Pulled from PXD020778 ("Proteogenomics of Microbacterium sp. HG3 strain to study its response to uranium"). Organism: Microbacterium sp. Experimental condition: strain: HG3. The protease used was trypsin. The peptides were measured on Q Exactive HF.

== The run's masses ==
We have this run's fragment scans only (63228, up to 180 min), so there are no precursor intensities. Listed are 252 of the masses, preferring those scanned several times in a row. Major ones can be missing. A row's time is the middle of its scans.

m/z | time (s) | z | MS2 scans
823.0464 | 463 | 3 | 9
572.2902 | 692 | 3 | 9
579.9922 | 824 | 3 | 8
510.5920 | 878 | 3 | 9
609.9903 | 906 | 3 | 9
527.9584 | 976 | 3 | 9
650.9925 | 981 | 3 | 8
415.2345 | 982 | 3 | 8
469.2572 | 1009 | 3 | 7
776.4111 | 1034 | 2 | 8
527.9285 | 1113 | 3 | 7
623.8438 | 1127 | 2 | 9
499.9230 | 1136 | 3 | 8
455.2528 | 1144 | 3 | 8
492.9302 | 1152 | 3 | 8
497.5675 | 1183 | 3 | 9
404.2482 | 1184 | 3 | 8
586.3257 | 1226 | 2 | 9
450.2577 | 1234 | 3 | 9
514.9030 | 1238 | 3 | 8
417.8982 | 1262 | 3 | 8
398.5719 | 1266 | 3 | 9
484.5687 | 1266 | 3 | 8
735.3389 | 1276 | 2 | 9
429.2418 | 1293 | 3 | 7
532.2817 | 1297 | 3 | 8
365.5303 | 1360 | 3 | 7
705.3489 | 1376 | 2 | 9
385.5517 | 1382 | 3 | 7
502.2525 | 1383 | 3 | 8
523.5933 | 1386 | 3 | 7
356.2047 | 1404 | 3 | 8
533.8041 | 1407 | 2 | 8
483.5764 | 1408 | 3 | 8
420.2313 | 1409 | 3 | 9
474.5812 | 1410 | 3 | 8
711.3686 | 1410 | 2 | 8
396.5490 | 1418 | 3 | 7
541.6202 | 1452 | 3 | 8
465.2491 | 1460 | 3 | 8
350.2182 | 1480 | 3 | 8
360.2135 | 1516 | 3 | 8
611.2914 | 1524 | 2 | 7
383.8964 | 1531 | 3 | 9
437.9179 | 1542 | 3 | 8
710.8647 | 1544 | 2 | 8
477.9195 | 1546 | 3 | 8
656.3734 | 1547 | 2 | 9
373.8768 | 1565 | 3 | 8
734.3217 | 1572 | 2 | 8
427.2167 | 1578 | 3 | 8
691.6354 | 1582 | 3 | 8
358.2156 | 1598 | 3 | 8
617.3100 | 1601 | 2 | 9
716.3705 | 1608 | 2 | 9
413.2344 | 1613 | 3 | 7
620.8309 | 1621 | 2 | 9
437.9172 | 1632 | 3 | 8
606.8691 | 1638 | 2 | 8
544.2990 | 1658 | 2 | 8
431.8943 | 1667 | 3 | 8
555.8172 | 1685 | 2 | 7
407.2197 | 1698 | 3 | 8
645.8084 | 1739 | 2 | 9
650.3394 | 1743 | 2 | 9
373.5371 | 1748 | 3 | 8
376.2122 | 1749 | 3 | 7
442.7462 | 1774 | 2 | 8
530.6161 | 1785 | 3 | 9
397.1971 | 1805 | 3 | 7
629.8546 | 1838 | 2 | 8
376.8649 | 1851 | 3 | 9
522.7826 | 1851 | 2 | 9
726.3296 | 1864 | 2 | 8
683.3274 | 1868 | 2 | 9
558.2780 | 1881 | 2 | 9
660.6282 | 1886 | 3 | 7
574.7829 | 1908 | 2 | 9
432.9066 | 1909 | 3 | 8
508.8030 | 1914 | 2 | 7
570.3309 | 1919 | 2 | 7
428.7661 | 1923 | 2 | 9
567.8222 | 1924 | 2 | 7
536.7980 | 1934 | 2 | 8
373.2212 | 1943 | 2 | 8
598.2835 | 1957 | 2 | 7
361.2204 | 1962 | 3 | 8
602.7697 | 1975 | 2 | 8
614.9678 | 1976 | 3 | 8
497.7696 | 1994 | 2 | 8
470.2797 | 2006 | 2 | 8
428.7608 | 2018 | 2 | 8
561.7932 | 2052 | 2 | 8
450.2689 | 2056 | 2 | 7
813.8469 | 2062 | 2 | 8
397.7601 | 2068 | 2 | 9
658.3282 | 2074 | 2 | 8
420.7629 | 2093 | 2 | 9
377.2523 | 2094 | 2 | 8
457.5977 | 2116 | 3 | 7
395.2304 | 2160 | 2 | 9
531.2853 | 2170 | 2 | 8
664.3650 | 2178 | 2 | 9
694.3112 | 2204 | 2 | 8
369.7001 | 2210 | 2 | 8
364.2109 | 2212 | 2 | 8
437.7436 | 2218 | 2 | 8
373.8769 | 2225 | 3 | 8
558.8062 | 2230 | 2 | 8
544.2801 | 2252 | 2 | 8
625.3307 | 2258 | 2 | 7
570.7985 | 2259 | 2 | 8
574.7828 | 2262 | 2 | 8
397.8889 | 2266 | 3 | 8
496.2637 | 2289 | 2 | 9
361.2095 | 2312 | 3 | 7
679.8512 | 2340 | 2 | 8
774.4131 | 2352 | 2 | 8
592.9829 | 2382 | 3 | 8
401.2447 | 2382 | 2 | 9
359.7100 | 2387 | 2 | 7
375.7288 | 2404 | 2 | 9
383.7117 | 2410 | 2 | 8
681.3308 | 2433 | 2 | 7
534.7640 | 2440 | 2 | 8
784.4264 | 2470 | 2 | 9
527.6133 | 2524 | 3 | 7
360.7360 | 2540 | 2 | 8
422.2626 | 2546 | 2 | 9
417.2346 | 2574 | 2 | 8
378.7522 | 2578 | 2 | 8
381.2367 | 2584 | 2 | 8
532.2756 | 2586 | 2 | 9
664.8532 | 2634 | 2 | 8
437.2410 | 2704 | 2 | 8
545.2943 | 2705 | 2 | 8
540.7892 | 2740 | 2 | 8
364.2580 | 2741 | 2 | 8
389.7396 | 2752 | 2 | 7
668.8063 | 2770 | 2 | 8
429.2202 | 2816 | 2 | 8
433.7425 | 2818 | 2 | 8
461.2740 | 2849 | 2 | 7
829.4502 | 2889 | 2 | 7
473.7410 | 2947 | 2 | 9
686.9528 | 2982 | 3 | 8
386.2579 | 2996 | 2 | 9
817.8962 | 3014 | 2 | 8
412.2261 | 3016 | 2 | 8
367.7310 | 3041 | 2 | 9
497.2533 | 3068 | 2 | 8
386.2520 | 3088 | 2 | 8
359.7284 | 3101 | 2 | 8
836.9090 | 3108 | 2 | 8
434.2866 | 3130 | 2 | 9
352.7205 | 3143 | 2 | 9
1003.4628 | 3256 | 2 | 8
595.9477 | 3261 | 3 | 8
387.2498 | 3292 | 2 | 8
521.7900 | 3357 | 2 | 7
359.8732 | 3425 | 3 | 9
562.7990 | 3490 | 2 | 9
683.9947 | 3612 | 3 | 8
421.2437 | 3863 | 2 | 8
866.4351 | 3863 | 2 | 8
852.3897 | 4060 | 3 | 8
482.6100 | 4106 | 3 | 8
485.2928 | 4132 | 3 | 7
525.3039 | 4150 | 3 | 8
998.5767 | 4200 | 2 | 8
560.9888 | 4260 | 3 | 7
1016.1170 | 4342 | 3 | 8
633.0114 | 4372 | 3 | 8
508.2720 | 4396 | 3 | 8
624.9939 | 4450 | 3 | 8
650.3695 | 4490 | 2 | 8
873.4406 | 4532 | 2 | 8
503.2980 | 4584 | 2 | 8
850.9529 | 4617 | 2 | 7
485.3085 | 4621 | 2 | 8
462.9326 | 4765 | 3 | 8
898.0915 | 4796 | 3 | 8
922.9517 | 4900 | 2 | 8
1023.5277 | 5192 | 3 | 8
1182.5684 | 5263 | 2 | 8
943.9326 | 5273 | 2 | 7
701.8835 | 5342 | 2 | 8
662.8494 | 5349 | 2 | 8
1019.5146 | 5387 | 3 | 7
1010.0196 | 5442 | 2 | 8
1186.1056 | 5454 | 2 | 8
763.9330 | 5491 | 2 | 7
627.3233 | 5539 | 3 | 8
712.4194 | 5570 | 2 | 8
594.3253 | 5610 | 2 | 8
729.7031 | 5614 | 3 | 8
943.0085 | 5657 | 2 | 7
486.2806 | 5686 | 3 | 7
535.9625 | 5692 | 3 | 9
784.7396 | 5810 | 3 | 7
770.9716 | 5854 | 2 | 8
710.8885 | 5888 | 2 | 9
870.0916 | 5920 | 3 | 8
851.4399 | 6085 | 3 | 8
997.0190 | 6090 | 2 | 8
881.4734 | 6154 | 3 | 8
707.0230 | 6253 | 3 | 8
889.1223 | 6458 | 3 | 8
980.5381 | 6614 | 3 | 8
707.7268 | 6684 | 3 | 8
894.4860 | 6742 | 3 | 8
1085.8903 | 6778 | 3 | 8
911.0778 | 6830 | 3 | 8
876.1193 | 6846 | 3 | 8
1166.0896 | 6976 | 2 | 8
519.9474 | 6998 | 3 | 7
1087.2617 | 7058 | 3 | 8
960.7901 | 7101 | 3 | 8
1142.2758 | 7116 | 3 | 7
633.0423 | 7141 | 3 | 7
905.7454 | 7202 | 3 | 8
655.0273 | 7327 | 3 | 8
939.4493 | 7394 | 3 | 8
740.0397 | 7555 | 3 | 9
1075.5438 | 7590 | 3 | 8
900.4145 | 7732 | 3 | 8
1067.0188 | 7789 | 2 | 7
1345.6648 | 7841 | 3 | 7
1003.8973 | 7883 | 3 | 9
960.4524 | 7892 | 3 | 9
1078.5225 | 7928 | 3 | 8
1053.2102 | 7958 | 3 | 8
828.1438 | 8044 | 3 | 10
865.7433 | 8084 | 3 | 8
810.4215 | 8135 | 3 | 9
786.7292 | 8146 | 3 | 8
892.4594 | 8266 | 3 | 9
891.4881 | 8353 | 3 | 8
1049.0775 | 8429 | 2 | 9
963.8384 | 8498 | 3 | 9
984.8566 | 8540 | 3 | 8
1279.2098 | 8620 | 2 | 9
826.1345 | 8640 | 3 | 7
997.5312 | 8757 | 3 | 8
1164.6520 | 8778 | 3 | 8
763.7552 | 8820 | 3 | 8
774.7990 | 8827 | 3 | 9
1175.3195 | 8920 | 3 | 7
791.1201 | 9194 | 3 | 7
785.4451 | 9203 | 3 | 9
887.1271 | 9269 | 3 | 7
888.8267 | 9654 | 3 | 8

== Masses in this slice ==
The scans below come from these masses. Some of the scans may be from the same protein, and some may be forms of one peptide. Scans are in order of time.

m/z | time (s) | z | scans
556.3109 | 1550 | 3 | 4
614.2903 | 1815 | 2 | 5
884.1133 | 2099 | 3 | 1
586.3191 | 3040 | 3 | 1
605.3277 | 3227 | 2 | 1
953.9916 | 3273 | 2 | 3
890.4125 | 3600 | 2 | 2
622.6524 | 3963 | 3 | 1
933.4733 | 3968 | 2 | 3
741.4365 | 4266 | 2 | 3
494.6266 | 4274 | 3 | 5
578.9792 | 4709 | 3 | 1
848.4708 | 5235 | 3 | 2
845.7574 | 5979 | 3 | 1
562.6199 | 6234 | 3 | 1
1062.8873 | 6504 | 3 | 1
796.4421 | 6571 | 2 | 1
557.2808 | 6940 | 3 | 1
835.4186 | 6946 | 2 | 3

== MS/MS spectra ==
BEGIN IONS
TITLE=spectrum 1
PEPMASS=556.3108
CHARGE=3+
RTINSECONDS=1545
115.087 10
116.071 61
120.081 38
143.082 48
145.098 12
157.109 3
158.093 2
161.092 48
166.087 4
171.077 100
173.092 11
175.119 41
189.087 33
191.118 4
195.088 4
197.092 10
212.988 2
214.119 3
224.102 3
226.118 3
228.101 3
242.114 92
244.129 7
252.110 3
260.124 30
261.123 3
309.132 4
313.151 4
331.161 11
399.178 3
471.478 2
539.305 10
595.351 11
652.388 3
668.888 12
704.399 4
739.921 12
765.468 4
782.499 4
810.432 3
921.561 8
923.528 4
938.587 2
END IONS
Peptide: STAAFGGHGVILPQRR, 90%
Assigned peaks:
int(AA-CO)	115.087
imm(F)	120.081
int(AA)	143.082
int(TA-CO)	145.098
y1-H2O	157.109
y1-NH3	158.093
a2	161.092
b2-H2O	171.077
int(TA)	173.092
y1	175.119
b2	189.087
int(GH)	195.088
int(PQ)	226.118
b3-H2O	242.114
int(TAA)	244.129
int(GGH)	252.110
b3	260.124
int(GGHG)	309.132
b4-H2O	313.151
b4	331.161
int(FGGH)	399.178
y4-NH3	539.305
y11++	595.351
y5-NH3	652.388
y12++	668.888
y13++	704.399
y14++	739.921
y6-NH3	765.468
y6	782.499
y8-NH3	921.561
y8	938.587

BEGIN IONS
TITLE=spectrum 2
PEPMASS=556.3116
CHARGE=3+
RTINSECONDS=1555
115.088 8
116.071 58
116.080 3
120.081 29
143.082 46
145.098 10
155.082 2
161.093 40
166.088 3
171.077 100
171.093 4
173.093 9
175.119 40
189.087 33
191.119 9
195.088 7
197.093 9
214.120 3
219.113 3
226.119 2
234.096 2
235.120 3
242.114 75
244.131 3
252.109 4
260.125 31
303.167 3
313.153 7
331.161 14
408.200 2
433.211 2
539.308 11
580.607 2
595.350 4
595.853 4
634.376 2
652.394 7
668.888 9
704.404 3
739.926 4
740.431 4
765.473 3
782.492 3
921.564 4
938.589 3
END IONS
The same precursor as scan 1 and at about the same time. The peaks in common include that scan's b3, b4, y1, y8, y11++, y12++, y13++ and y14++.
Peptide: STAAFGGHGVILPQRR, 90%
Assigned peaks:
int(AA-CO)	115.088
imm(F)	120.081
int(AA)	143.082
int(TA-CO)	145.098
int(TA-H2O)	155.082
a2	161.093
b2-H2O	171.077
int(TA)	173.093
y1	175.119
b2	189.087
int(AF-CO)	191.119
int(GH)	195.088
int(AF)	219.113
int(PQ)	226.119
b3-H2O	242.114
int(TAA)	244.131
int(GGH)	252.109
b3	260.125
a4	303.167
b4-H2O	313.153
b4	331.161
y4-NH3	539.308
y11++	595.350
y11++ M+1	595.853
y5-NH3	652.394
y12++	668.888
y13++	704.404
y14++	739.926
y14++ M+1	740.431
y6-NH3	765.473
y8-NH3	921.564
y8	938.589

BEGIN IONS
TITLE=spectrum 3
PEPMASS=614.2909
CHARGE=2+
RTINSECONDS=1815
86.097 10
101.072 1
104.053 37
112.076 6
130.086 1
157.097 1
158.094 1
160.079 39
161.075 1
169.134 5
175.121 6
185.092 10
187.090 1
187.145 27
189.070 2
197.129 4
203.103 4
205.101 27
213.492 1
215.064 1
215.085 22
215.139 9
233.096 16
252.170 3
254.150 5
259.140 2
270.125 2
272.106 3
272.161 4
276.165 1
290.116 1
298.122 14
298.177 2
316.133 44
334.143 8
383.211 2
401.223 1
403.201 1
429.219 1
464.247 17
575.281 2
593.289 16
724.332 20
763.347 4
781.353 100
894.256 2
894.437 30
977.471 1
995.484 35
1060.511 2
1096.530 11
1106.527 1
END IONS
Peptide: MTTLGMESTTR, 99%
Assigned peaks:
imm(L/I)	86.097
imm(M)	104.053
y1-NH3	158.094
int(GM-CO)	161.075
y1	175.121
int(TT-H2O)	185.092
int(TL-CO)	187.145
int(GM)	189.070
int(TL-H2O)	197.129
int(TT)	203.103
a2	205.101
b2-H2O	215.085
int(TL)	215.139
b2	233.096
int(TLG-H2O)	254.150
y2-NH3	259.140
int(TLG)	272.161
y2	276.165
b3-H2O	316.133
b3	334.143
int(TLGM)	403.201
b4-H2O	429.219
y4	464.247
y5-H2O	575.281
y5	593.289
y6	724.332
y7-H2O	763.347
y7	781.353
y8	894.437
y9-H2O	977.471
y9	995.484
y10	1096.530

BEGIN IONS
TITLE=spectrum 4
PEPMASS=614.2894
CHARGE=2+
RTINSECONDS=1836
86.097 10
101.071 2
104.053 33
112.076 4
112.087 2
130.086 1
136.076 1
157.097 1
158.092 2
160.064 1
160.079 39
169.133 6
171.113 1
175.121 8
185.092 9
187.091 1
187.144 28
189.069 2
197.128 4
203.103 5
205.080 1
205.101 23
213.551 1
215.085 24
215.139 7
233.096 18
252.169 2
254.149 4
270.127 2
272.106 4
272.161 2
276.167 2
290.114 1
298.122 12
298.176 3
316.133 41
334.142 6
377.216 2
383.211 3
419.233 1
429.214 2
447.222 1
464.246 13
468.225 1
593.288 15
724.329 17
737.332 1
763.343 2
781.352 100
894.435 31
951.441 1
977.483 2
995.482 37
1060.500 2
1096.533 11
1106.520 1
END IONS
Same precursor as scan 3 and at about the same time. Shared peaks include scan 3's y2, y4, y5, y6, y7, y8, y9 and y10.
Peptide: MTTLGMESTTR, 99%
Assigned peaks:
imm(L/I)	86.097
imm(M)	104.053
imm(R-NH3)	112.087
y1-NH3	158.092
int(LG)	171.113
y1	175.121
int(TT-H2O)	185.092
int(TL-CO)	187.144
int(GM)	189.069
int(TL-H2O)	197.128
int(TT)	203.103
a2	205.101
b2-H2O	215.085
int(TL)	215.139
b2	233.096
int(TLG-H2O)	254.149
int(TLG)	272.161
y2	276.167
b3-H2O	316.133
b3	334.142
y3	377.216
b4-H2O	429.214
y4	464.246
y5	593.288
y6	724.329
y7-H2O	763.343
y7	781.352
y8	894.435
y9	995.482
y10	1096.533

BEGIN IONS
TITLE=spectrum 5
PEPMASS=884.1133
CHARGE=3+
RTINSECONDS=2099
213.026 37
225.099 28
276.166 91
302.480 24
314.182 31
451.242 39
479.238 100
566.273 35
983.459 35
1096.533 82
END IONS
Peptide: AGGGVHSTSSAALPASPAALAGEERETR, 60%
Assigned peaks:
b4-H2O	225.099
y2	276.166
a6	451.242
b6	479.238
b7	566.273
b12	983.459
b13	1096.533

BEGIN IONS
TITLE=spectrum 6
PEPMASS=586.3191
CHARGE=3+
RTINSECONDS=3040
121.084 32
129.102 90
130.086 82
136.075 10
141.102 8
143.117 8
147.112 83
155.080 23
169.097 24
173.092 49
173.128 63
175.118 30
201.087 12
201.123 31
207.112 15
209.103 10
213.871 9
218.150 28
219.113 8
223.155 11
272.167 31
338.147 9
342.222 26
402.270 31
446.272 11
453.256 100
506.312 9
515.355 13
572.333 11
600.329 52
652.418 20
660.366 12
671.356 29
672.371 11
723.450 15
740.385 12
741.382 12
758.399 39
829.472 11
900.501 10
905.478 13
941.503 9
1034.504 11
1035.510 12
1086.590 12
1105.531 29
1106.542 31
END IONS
Peptide: RAPQFASFEAHIALAK, 99%
Assigned peaks:
y1-H2O	129.102
y1-NH3	130.086
int(AP-CO)	141.102
y1	147.112
int(AP)	169.097
int(EA-CO)	173.092
int(EA)	201.087
y2-NH3	201.123
int(AH)	209.103
y2	218.150
int(FA)	219.113
int(EAH)	338.147
y4	402.270
b4	453.256
y5	515.355
a5	572.333
b5	600.329
y6	652.418
b6	671.356
y7	723.450
b7-H2O	740.385
b7	758.399
b9	1034.504
b9 M+1	1035.510
y10	1086.590
b10	1105.531
b10 M+1	1106.542

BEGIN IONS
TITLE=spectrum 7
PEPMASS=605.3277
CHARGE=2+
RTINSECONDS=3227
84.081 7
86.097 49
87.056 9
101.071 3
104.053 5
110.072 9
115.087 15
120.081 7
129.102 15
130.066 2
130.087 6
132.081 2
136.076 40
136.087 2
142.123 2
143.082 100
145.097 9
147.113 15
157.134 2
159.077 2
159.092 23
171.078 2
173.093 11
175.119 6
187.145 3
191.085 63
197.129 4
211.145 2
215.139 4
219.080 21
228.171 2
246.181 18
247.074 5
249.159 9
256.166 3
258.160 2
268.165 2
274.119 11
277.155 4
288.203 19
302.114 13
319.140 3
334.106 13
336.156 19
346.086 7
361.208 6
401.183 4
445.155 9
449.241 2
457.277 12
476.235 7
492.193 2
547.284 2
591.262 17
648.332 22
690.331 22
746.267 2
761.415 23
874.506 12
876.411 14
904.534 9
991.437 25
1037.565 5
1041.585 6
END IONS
Peptide: TAYLITSGDLR, 65%; alternatively TAYIITSGDLR, 30%
Protein: L-fucose isomerase (fucI, A0A4Y4B6E2, Microbacterium maritypicum)
Assigned peaks, assuming the first:
imm(L/I)	86.097
imm(Y)	136.076
a2	145.097
b2	173.093
y1	175.119
y2	288.203
b3	336.156
b4	449.241
y5	547.284
y6	648.332
y7	761.415
y8	874.506
y9	1037.565
Likely interfering peptide: SMDWVDDDVK/2 at m/z 605.26, with y1 147.113, b2 219.080, y2 246.181, b3 334.106, y3 361.208, y4 476.235, y5 591.262, y6 690.331, y7 876.411, y8 991.437

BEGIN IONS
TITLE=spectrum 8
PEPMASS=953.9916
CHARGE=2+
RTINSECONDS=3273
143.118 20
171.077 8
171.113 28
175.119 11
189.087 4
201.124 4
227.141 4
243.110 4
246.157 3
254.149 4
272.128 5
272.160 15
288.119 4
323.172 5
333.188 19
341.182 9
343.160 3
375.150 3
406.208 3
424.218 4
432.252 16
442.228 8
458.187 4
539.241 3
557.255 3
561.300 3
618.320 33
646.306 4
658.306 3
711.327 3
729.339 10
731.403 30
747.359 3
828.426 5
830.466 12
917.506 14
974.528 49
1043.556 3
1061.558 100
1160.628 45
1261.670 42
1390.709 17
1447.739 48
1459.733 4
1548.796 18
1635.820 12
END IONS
Peptide: AVTSTGETVSGSVIGEVSAR, 99%
Assigned peaks:
a2	143.118
int(TS-H2O)	171.077
b2	171.113
y1	175.119
int(TS)	189.087
int(VT)	201.124
y2	246.157
b3-H2O	254.149
b3	272.160
int(TGE)	288.119
y3	333.188
b4-H2O	341.182
int(STGE)	375.150
y4	432.252
b5-H2O	442.228
y5	561.300
y6	618.320
b7	646.306
b8-H2O	729.339
y7	731.403
b8	747.359
y8	830.466
y9	917.506
y10	974.528
y11-H2O	1043.556
y11	1061.558
y12	1160.628
y13	1261.670
y14	1390.709
y15	1447.739
y16	1548.796
y17	1635.820

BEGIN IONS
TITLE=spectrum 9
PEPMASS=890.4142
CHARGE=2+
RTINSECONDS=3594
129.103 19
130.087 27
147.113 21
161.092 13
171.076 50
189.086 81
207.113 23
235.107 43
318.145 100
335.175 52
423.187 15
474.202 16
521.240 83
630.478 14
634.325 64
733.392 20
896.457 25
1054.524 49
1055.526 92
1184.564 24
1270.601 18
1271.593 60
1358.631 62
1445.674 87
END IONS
Peptide: STFSSSEGTYVLGEGMK, 90%
Assigned peaks:
y1-H2O	129.103
y1-NH3	130.087
y1	147.113
a2	161.092
b2-H2O	171.076
b2	189.086
int(FS-CO)	207.113
int(FS)	235.107
b3-H2O	318.145
y3	335.175
b4	423.187
y5	521.240
y6	634.325
y7	733.392
y8	896.457
y10	1054.524
y12	1270.601

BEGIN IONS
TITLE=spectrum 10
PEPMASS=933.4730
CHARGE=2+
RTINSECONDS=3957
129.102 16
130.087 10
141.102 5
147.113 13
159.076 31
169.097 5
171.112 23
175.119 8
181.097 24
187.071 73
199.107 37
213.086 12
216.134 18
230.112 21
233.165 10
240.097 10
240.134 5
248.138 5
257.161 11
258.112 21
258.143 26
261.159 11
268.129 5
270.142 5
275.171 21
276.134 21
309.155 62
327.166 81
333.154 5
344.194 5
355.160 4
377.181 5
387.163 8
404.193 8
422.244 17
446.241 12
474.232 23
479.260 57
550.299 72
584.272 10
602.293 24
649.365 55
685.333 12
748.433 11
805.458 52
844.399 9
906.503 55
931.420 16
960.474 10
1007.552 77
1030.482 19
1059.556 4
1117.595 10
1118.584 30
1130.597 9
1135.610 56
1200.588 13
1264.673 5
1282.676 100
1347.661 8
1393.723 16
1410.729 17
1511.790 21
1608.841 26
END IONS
Peptide: DAAPTQFQTTGVVAGFQK, 99%
Assigned peaks:
y1-H2O	129.102
y1-NH3	130.087
int(AP-CO)	141.102
y1	147.113
a2	159.076
int(AP)	169.097
int(VA)	171.112
int(PT-H2O)	181.097
b2	187.071
int(PT)	199.107
a3	230.112
b3-H2O	240.097
int(AAP)	240.134
int(QF-CO)	248.138
y2-H2O	257.161
b3	258.112
y2-NH3	258.143
int(APT)	270.142
y2	275.171
int(QF)	276.134
a4	327.166
int(GFQ)	333.154
b4	355.160
int(TQF)	377.181
int(QFQ)	404.193
y3	422.244
int(PTQF)	474.232
y4	479.260
y5	550.299
b6	584.272
int(PTQFQ)	602.293
y6	649.365
y7	748.433
y8	805.458
y9	906.503
y10	1007.552
y11-H2O	1117.595
y11-NH3	1118.584
y11	1135.610
y12-H2O	1264.673
y12	1282.676
y13-NH3	1393.723
y13	1410.729
y14	1511.790
y15	1608.841

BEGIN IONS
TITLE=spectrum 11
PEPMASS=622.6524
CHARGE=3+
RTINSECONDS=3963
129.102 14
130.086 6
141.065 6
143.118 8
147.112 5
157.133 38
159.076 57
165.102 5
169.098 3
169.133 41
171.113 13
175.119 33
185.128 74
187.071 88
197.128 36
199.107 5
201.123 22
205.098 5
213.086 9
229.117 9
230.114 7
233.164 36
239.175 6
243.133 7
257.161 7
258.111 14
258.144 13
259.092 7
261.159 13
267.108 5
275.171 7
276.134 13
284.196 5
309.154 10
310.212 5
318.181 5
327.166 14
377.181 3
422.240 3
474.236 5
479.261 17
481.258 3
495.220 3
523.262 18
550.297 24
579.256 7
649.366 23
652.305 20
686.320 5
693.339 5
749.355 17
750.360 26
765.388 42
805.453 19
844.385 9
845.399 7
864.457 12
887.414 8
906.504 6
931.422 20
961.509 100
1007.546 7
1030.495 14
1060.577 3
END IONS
The same neutral mass as scan 10, in a different charge state and at about the same time. The peaks in common include that scan's y2, y3, y4, y5, y6, y8, y9 and y10.
Peptide: DAAPTQFQTTGVVAGFQK, 99%
Assigned peaks:
y1-H2O	129.102
y1-NH3	130.086
y1	147.112
a2	159.076
b2	187.071
a3	230.114
y2-H2O	257.161
b3	258.111
y2-NH3	258.144
y2	275.171
int(AGF)	276.134
int(PTQ-H2O)	309.154
int(PTQ)	327.166
int(TQF)	377.181
y3	422.240
int(PTQF)	474.236
y4	479.261
y5	550.297
y6	649.366
y8	805.453
y9	906.504
y10	1007.546
Likely interfering peptide: ALVPVLEGYQR/2 at m/z 622.85, with y1 175.119, b2 185.128, b3 284.196, y4 523.262, y5 652.305, y6 765.388, y7 864.457, y8 961.509, y9 1060.577

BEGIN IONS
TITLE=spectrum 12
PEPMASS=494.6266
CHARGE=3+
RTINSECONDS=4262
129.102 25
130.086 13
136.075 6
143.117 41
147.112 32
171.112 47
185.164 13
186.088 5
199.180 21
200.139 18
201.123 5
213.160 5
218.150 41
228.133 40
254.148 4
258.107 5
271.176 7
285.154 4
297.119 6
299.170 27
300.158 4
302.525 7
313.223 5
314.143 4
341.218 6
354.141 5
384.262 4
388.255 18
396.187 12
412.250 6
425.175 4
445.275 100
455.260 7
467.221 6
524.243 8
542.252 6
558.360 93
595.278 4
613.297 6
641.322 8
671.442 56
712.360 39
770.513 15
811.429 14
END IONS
Peptide: VAVEQGGAVLLGGLAK, 99%
Assigned peaks:
y1-H2O	129.102
y1-NH3	130.086
a2	143.117
y1	147.112
b2	171.112
int(VL-CO)	185.164
int(QG)	186.088
y2-H2O	200.139
y2-NH3	201.123
int(VL)	213.160
y2	218.150
int(GAV)	228.133
int(EQ)	258.107
int(GGAV)	285.154
int(GGLA)	299.170
y3-H2O	313.223
int(QGGA)	314.143
int(GAVL)	341.218
y4	388.255
y5	445.275
y6	558.360
b7	641.322
y7	671.442
b8	712.360
y8	770.513
b9	811.429

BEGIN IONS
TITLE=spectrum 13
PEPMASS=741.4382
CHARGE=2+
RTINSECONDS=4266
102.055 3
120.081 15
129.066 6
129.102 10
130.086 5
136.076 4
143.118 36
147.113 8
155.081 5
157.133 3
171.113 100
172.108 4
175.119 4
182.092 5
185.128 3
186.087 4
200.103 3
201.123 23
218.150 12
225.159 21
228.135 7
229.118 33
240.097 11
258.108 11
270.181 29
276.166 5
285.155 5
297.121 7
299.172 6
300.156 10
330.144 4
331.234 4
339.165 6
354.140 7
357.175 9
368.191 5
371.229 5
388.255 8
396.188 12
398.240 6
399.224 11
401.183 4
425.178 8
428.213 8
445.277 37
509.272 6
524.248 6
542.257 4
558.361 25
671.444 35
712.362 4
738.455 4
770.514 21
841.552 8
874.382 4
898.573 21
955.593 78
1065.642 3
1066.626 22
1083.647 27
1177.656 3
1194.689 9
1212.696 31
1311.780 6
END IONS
Same neutral mass as scan 12, in a different charge state and at about the same time. The peaks in common include that scan's b8, y1, y2, y4, y5, y6, y7 and y8.
Peptide: VAVEQGGAVLLGGLAK, 99%
Assigned peaks:
imm(E)	102.055
int(GA)	129.066
y1-H2O	129.102
y1-NH3	130.086
a2	143.118
y1	147.113
int(LA-CO)	157.133
b2	171.113
int(LA)	185.128
int(QG)	186.087
y2-NH3	201.123
y2	218.150
int(GAV)	228.135
int(VE)	229.118
int(EQ-H2O)	240.097
int(EQ)	258.108
b3	270.181
int(GGAV)	285.155
int(GGLA)	299.172
int(AVE)	300.156
y3	331.234
int(VEQ-H2O)	339.165
int(VEQ)	357.175
y4-NH3	371.229
y4	388.255
b4	399.224
int(AVEQ)	428.213
y5	445.277
b5-H2O	509.272
y6	558.361
y7	671.444
b8	712.362
y8	770.514
y9	841.552
y10	898.573
y11	955.593
y12-NH3	1066.626
y12	1083.647
y13-H2O	1194.689
y13	1212.696

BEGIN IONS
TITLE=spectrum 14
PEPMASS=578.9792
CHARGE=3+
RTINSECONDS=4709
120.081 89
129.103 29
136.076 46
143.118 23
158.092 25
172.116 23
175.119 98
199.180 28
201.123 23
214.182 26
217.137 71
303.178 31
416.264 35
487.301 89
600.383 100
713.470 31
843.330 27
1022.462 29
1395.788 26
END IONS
Peptide: DLHDGVQQELIALGAR, 90%
Assigned peaks:
y1-NH3	158.092
y1	175.119
a2	201.123
y3	303.178
y4	416.264
y5	487.301
y6	600.383
y7	713.470
b9	1022.462

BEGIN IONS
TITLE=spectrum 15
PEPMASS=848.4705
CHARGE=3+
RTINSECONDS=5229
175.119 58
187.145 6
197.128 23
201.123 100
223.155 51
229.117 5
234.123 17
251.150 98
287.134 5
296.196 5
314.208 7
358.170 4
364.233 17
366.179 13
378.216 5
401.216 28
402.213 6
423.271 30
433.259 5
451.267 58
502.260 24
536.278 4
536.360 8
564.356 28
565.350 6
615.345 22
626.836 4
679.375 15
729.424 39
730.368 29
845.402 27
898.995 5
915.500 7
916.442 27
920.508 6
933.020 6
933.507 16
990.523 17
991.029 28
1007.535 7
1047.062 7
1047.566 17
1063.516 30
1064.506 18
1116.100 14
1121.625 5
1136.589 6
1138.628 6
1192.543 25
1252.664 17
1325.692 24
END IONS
Peptide: TVIHLDGLAAARPALEADIAAVAER, 90%
Assigned peaks:
y1	175.119
b2	201.123
int(IH-CO)	223.155
int(LD)	229.117
int(IH)	251.150
y2-NH3	287.134
b3-H2O	296.196
b3	314.208
y3-NH3	358.170
int(IHL)	364.233
int(HLD)	366.179
a4	423.271
b4-H2O	433.259
b4	451.267
b5	564.356
b6	679.375
y7	729.424
b18-H2O++	898.995
y9	915.500
b9	920.508
y19++	933.020
y20++	990.523
b20-H2O++	991.029
y21++	1047.062
y21++ M+1	1047.566
y13	1325.692
Likely interfering peptide: VPVFTGHSLSINVEFADDITPER/3 at m/z 848.43, with b2 197.128, y3 401.216, y4 502.260, y5 615.345, y6 730.368, y7 845.402, y8 916.442, b11 1138.628, y10 1192.543, b12 1252.664

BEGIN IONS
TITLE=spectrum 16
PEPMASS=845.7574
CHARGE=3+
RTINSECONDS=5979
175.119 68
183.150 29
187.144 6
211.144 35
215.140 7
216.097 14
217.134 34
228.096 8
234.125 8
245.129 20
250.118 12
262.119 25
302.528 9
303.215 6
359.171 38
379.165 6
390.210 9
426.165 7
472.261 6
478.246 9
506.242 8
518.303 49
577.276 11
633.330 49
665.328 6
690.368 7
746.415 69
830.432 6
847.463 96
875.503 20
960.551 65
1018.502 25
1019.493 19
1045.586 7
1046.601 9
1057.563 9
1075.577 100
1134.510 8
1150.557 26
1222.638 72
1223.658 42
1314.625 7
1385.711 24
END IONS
Peptide: IPFNFASSATNYFDLTLDNTKR, 99%
Assigned peaks:
y1	175.119
a2	183.150
int(LT-CO)	187.144
b2	211.144
int(LT)	215.140
int(TN)	216.097
int(PF-CO)	217.134
int(FN-CO)	234.125
int(PF)	245.129
int(FN)	262.119
y2	303.215
int(PFN)	359.171
int(TNY)	379.165
int(YFD)	426.165
b4	472.261
int(PFNF)	506.242
y4	518.303
int(PFNFA)	577.276
y5	633.330
b6	690.368
y6	746.415
y7-NH3	830.432
y7	847.463
y8	960.551
b10-H2O	1018.502
b10-NH3	1019.493
y9-H2O	1057.563
y9	1075.577
b11	1150.557
y10	1222.638
y11	1385.711

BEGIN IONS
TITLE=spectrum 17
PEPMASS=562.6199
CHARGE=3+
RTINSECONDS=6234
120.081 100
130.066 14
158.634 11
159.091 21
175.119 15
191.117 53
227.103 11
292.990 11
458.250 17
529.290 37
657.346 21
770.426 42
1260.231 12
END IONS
Peptide: AFADPEWVLQAPWR, 90%
Assigned peaks:
imm(F)	120.081
imm(W)	159.091
y1	175.119
a2	191.117
int(PE)	227.103
y3	458.250
y4	529.290
y5	657.346
y6	770.426

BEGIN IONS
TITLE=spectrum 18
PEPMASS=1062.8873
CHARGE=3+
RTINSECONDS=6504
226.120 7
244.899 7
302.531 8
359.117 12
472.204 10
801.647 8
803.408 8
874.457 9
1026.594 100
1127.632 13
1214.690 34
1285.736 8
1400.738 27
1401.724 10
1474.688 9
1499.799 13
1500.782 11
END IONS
Peptide: VLTSSSDLAEIDGADLVVDASTPQVSIEVVR via the M+1 peak, 90%
Assigned peaks:
int(PQ)	226.120
int(DGAD)	359.117
b8	803.408
b9	874.457
y9	1026.594
y10	1127.632
y11	1214.690
y12	1285.736
y13	1400.738
b15	1474.688
y14	1499.799

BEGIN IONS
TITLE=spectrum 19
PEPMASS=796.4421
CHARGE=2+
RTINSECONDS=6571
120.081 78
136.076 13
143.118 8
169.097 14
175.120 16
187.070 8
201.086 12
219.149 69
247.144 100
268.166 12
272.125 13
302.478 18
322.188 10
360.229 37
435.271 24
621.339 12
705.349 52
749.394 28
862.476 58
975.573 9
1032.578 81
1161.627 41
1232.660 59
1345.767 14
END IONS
Peptide: VFIAEGILQADIFR, 90%
Protein: L-fucose isomerase (fucI, A0A4Y4B6E2, Microbacterium maritypicum)
Assigned peaks:
imm(F)	120.081
y1	175.120
int(EG)	187.070
int(AE)	201.086
a2	219.149
b2	247.144
y2	322.188
b3	360.229
y3	435.271
y5	621.339
y6	749.394
y7	862.476
y8	975.573
y9	1032.578
y10	1161.627
y11	1232.660
y12	1345.767

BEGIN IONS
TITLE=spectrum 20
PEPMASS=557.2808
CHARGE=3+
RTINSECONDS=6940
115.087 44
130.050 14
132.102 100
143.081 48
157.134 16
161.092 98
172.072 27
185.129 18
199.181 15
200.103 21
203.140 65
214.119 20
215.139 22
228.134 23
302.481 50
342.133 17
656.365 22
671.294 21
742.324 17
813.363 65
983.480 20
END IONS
Peptide: TPEDLDAAVALLNGEAA, 90%
Protein: [acyl-carrier-protein] S-malonyltransferase (MLI01_20040, A0A4Y4B8K9, Microbacterium maritypicum)
Assigned peaks:
y2-H2O	143.081
y2	161.092
b6	671.294
b7	742.324
b8	813.363

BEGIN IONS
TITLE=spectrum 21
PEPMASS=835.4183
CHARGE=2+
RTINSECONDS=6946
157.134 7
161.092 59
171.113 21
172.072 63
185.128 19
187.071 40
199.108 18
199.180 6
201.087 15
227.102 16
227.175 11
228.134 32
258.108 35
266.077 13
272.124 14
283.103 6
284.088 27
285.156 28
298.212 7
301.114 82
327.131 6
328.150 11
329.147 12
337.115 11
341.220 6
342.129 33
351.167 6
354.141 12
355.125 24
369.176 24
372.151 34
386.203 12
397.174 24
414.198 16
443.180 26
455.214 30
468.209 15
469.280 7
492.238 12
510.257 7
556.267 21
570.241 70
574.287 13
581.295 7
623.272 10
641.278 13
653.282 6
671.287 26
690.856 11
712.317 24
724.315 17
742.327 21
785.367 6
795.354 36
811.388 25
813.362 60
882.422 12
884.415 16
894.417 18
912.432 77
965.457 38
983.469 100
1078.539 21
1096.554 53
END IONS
Same neutral mass as scan 20, at another charge and at about the same time. Shared peaks include that scan's b6, b7, b8 and y2.
Peptide: TPEDLDAAVALLNGEAA, 99%
Protein: [acyl-carrier-protein] S-malonyltransferase (MLI01_20040, A0A4Y4B8K9, Microbacterium maritypicum)
Assigned peaks:
int(AL-CO)	157.134
y2	161.092
a2	171.113
int(NG)	172.072
int(AL)	185.128
int(DA)	187.071
b2	199.108
int(LL-CO)	199.180
int(EA)	201.087
int(PE)	227.102
int(LL)	227.175
int(LN)	228.134
int(DAA)	258.108
y3-H2O	272.124
int(NGE-H2O)	283.103
int(LNG)	285.156
int(ALL)	298.212
int(NGE)	301.114
b3	328.150
y4-H2O	329.147
int(LLN)	341.220
int(PED)	342.129
int(NGEA)	372.151
int(LNGE)	414.198
b4	443.180
int(PEDL)	455.214
b5	556.267
int(PEDLD)	570.241
y6	574.287
int(PEDLDA)	641.278
b6-H2O	653.282
b6	671.287
b7-H2O	724.315
b7	742.327
a8	785.367
b8-H2O	795.354
b8	813.362
b9-H2O	894.417
b9	912.432
b10-H2O	965.457
b10	983.469
b11-H2O	1078.539
b11	1096.554

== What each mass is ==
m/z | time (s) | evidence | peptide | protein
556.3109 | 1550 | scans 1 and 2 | STAAFGGHGVILPQRR | -
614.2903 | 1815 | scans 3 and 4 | MTTLGMESTTR | -
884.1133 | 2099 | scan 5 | AGGGVHSTSSAALPASPAALAGEERETR (uncertain) | -
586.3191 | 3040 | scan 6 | RAPQFASFEAHIALAK | -
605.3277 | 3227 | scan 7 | TAYLITSGDLR (I or L uncertain) | fucI
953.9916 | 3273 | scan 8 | AVTSTGETVSGSVIGEVSAR | -
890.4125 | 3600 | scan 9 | STFSSSEGTYVLGEGMK | -
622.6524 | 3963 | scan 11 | DAAPTQFQTTGVVAGFQK | -
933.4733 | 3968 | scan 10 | DAAPTQFQTTGVVAGFQK | -
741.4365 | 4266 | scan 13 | VAVEQGGAVLLGGLAK | -
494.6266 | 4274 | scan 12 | VAVEQGGAVLLGGLAK | -
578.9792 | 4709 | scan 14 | DLHDGVQQELIALGAR | -
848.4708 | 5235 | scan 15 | TVIHLDGLAAARPALEADIAAVAER | -
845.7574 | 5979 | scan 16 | IPFNFASSATNYFDLTLDNTKR | -
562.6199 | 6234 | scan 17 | AFADPEWVLQAPWR | -
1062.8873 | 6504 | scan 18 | VLTSSSDLAEIDGADLVVDASTPQVSIEVVR via the M+1 peak | -
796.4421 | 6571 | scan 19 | VFIAEGILQADIFR | fucI
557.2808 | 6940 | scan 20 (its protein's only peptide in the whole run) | TPEDLDAAVALLNGEAA | [acyl-carrier-protein] S-malonyltransferase (A0A4Y4B8K9) (rests on one peptide)
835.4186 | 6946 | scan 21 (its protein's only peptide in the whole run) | TPEDLDAAVALLNGEAA | [acyl-carrier-protein] S-malonyltransferase (A0A4Y4B8K9) (rests on one peptide)

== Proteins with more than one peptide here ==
- Scans 7 and 19: 2 peptides of L-fucose isomerase (fucI, A0A4Y4B6E2, Microbacterium maritypicum). These scans cover residues 19-29 and 448-461 of its 544 residues.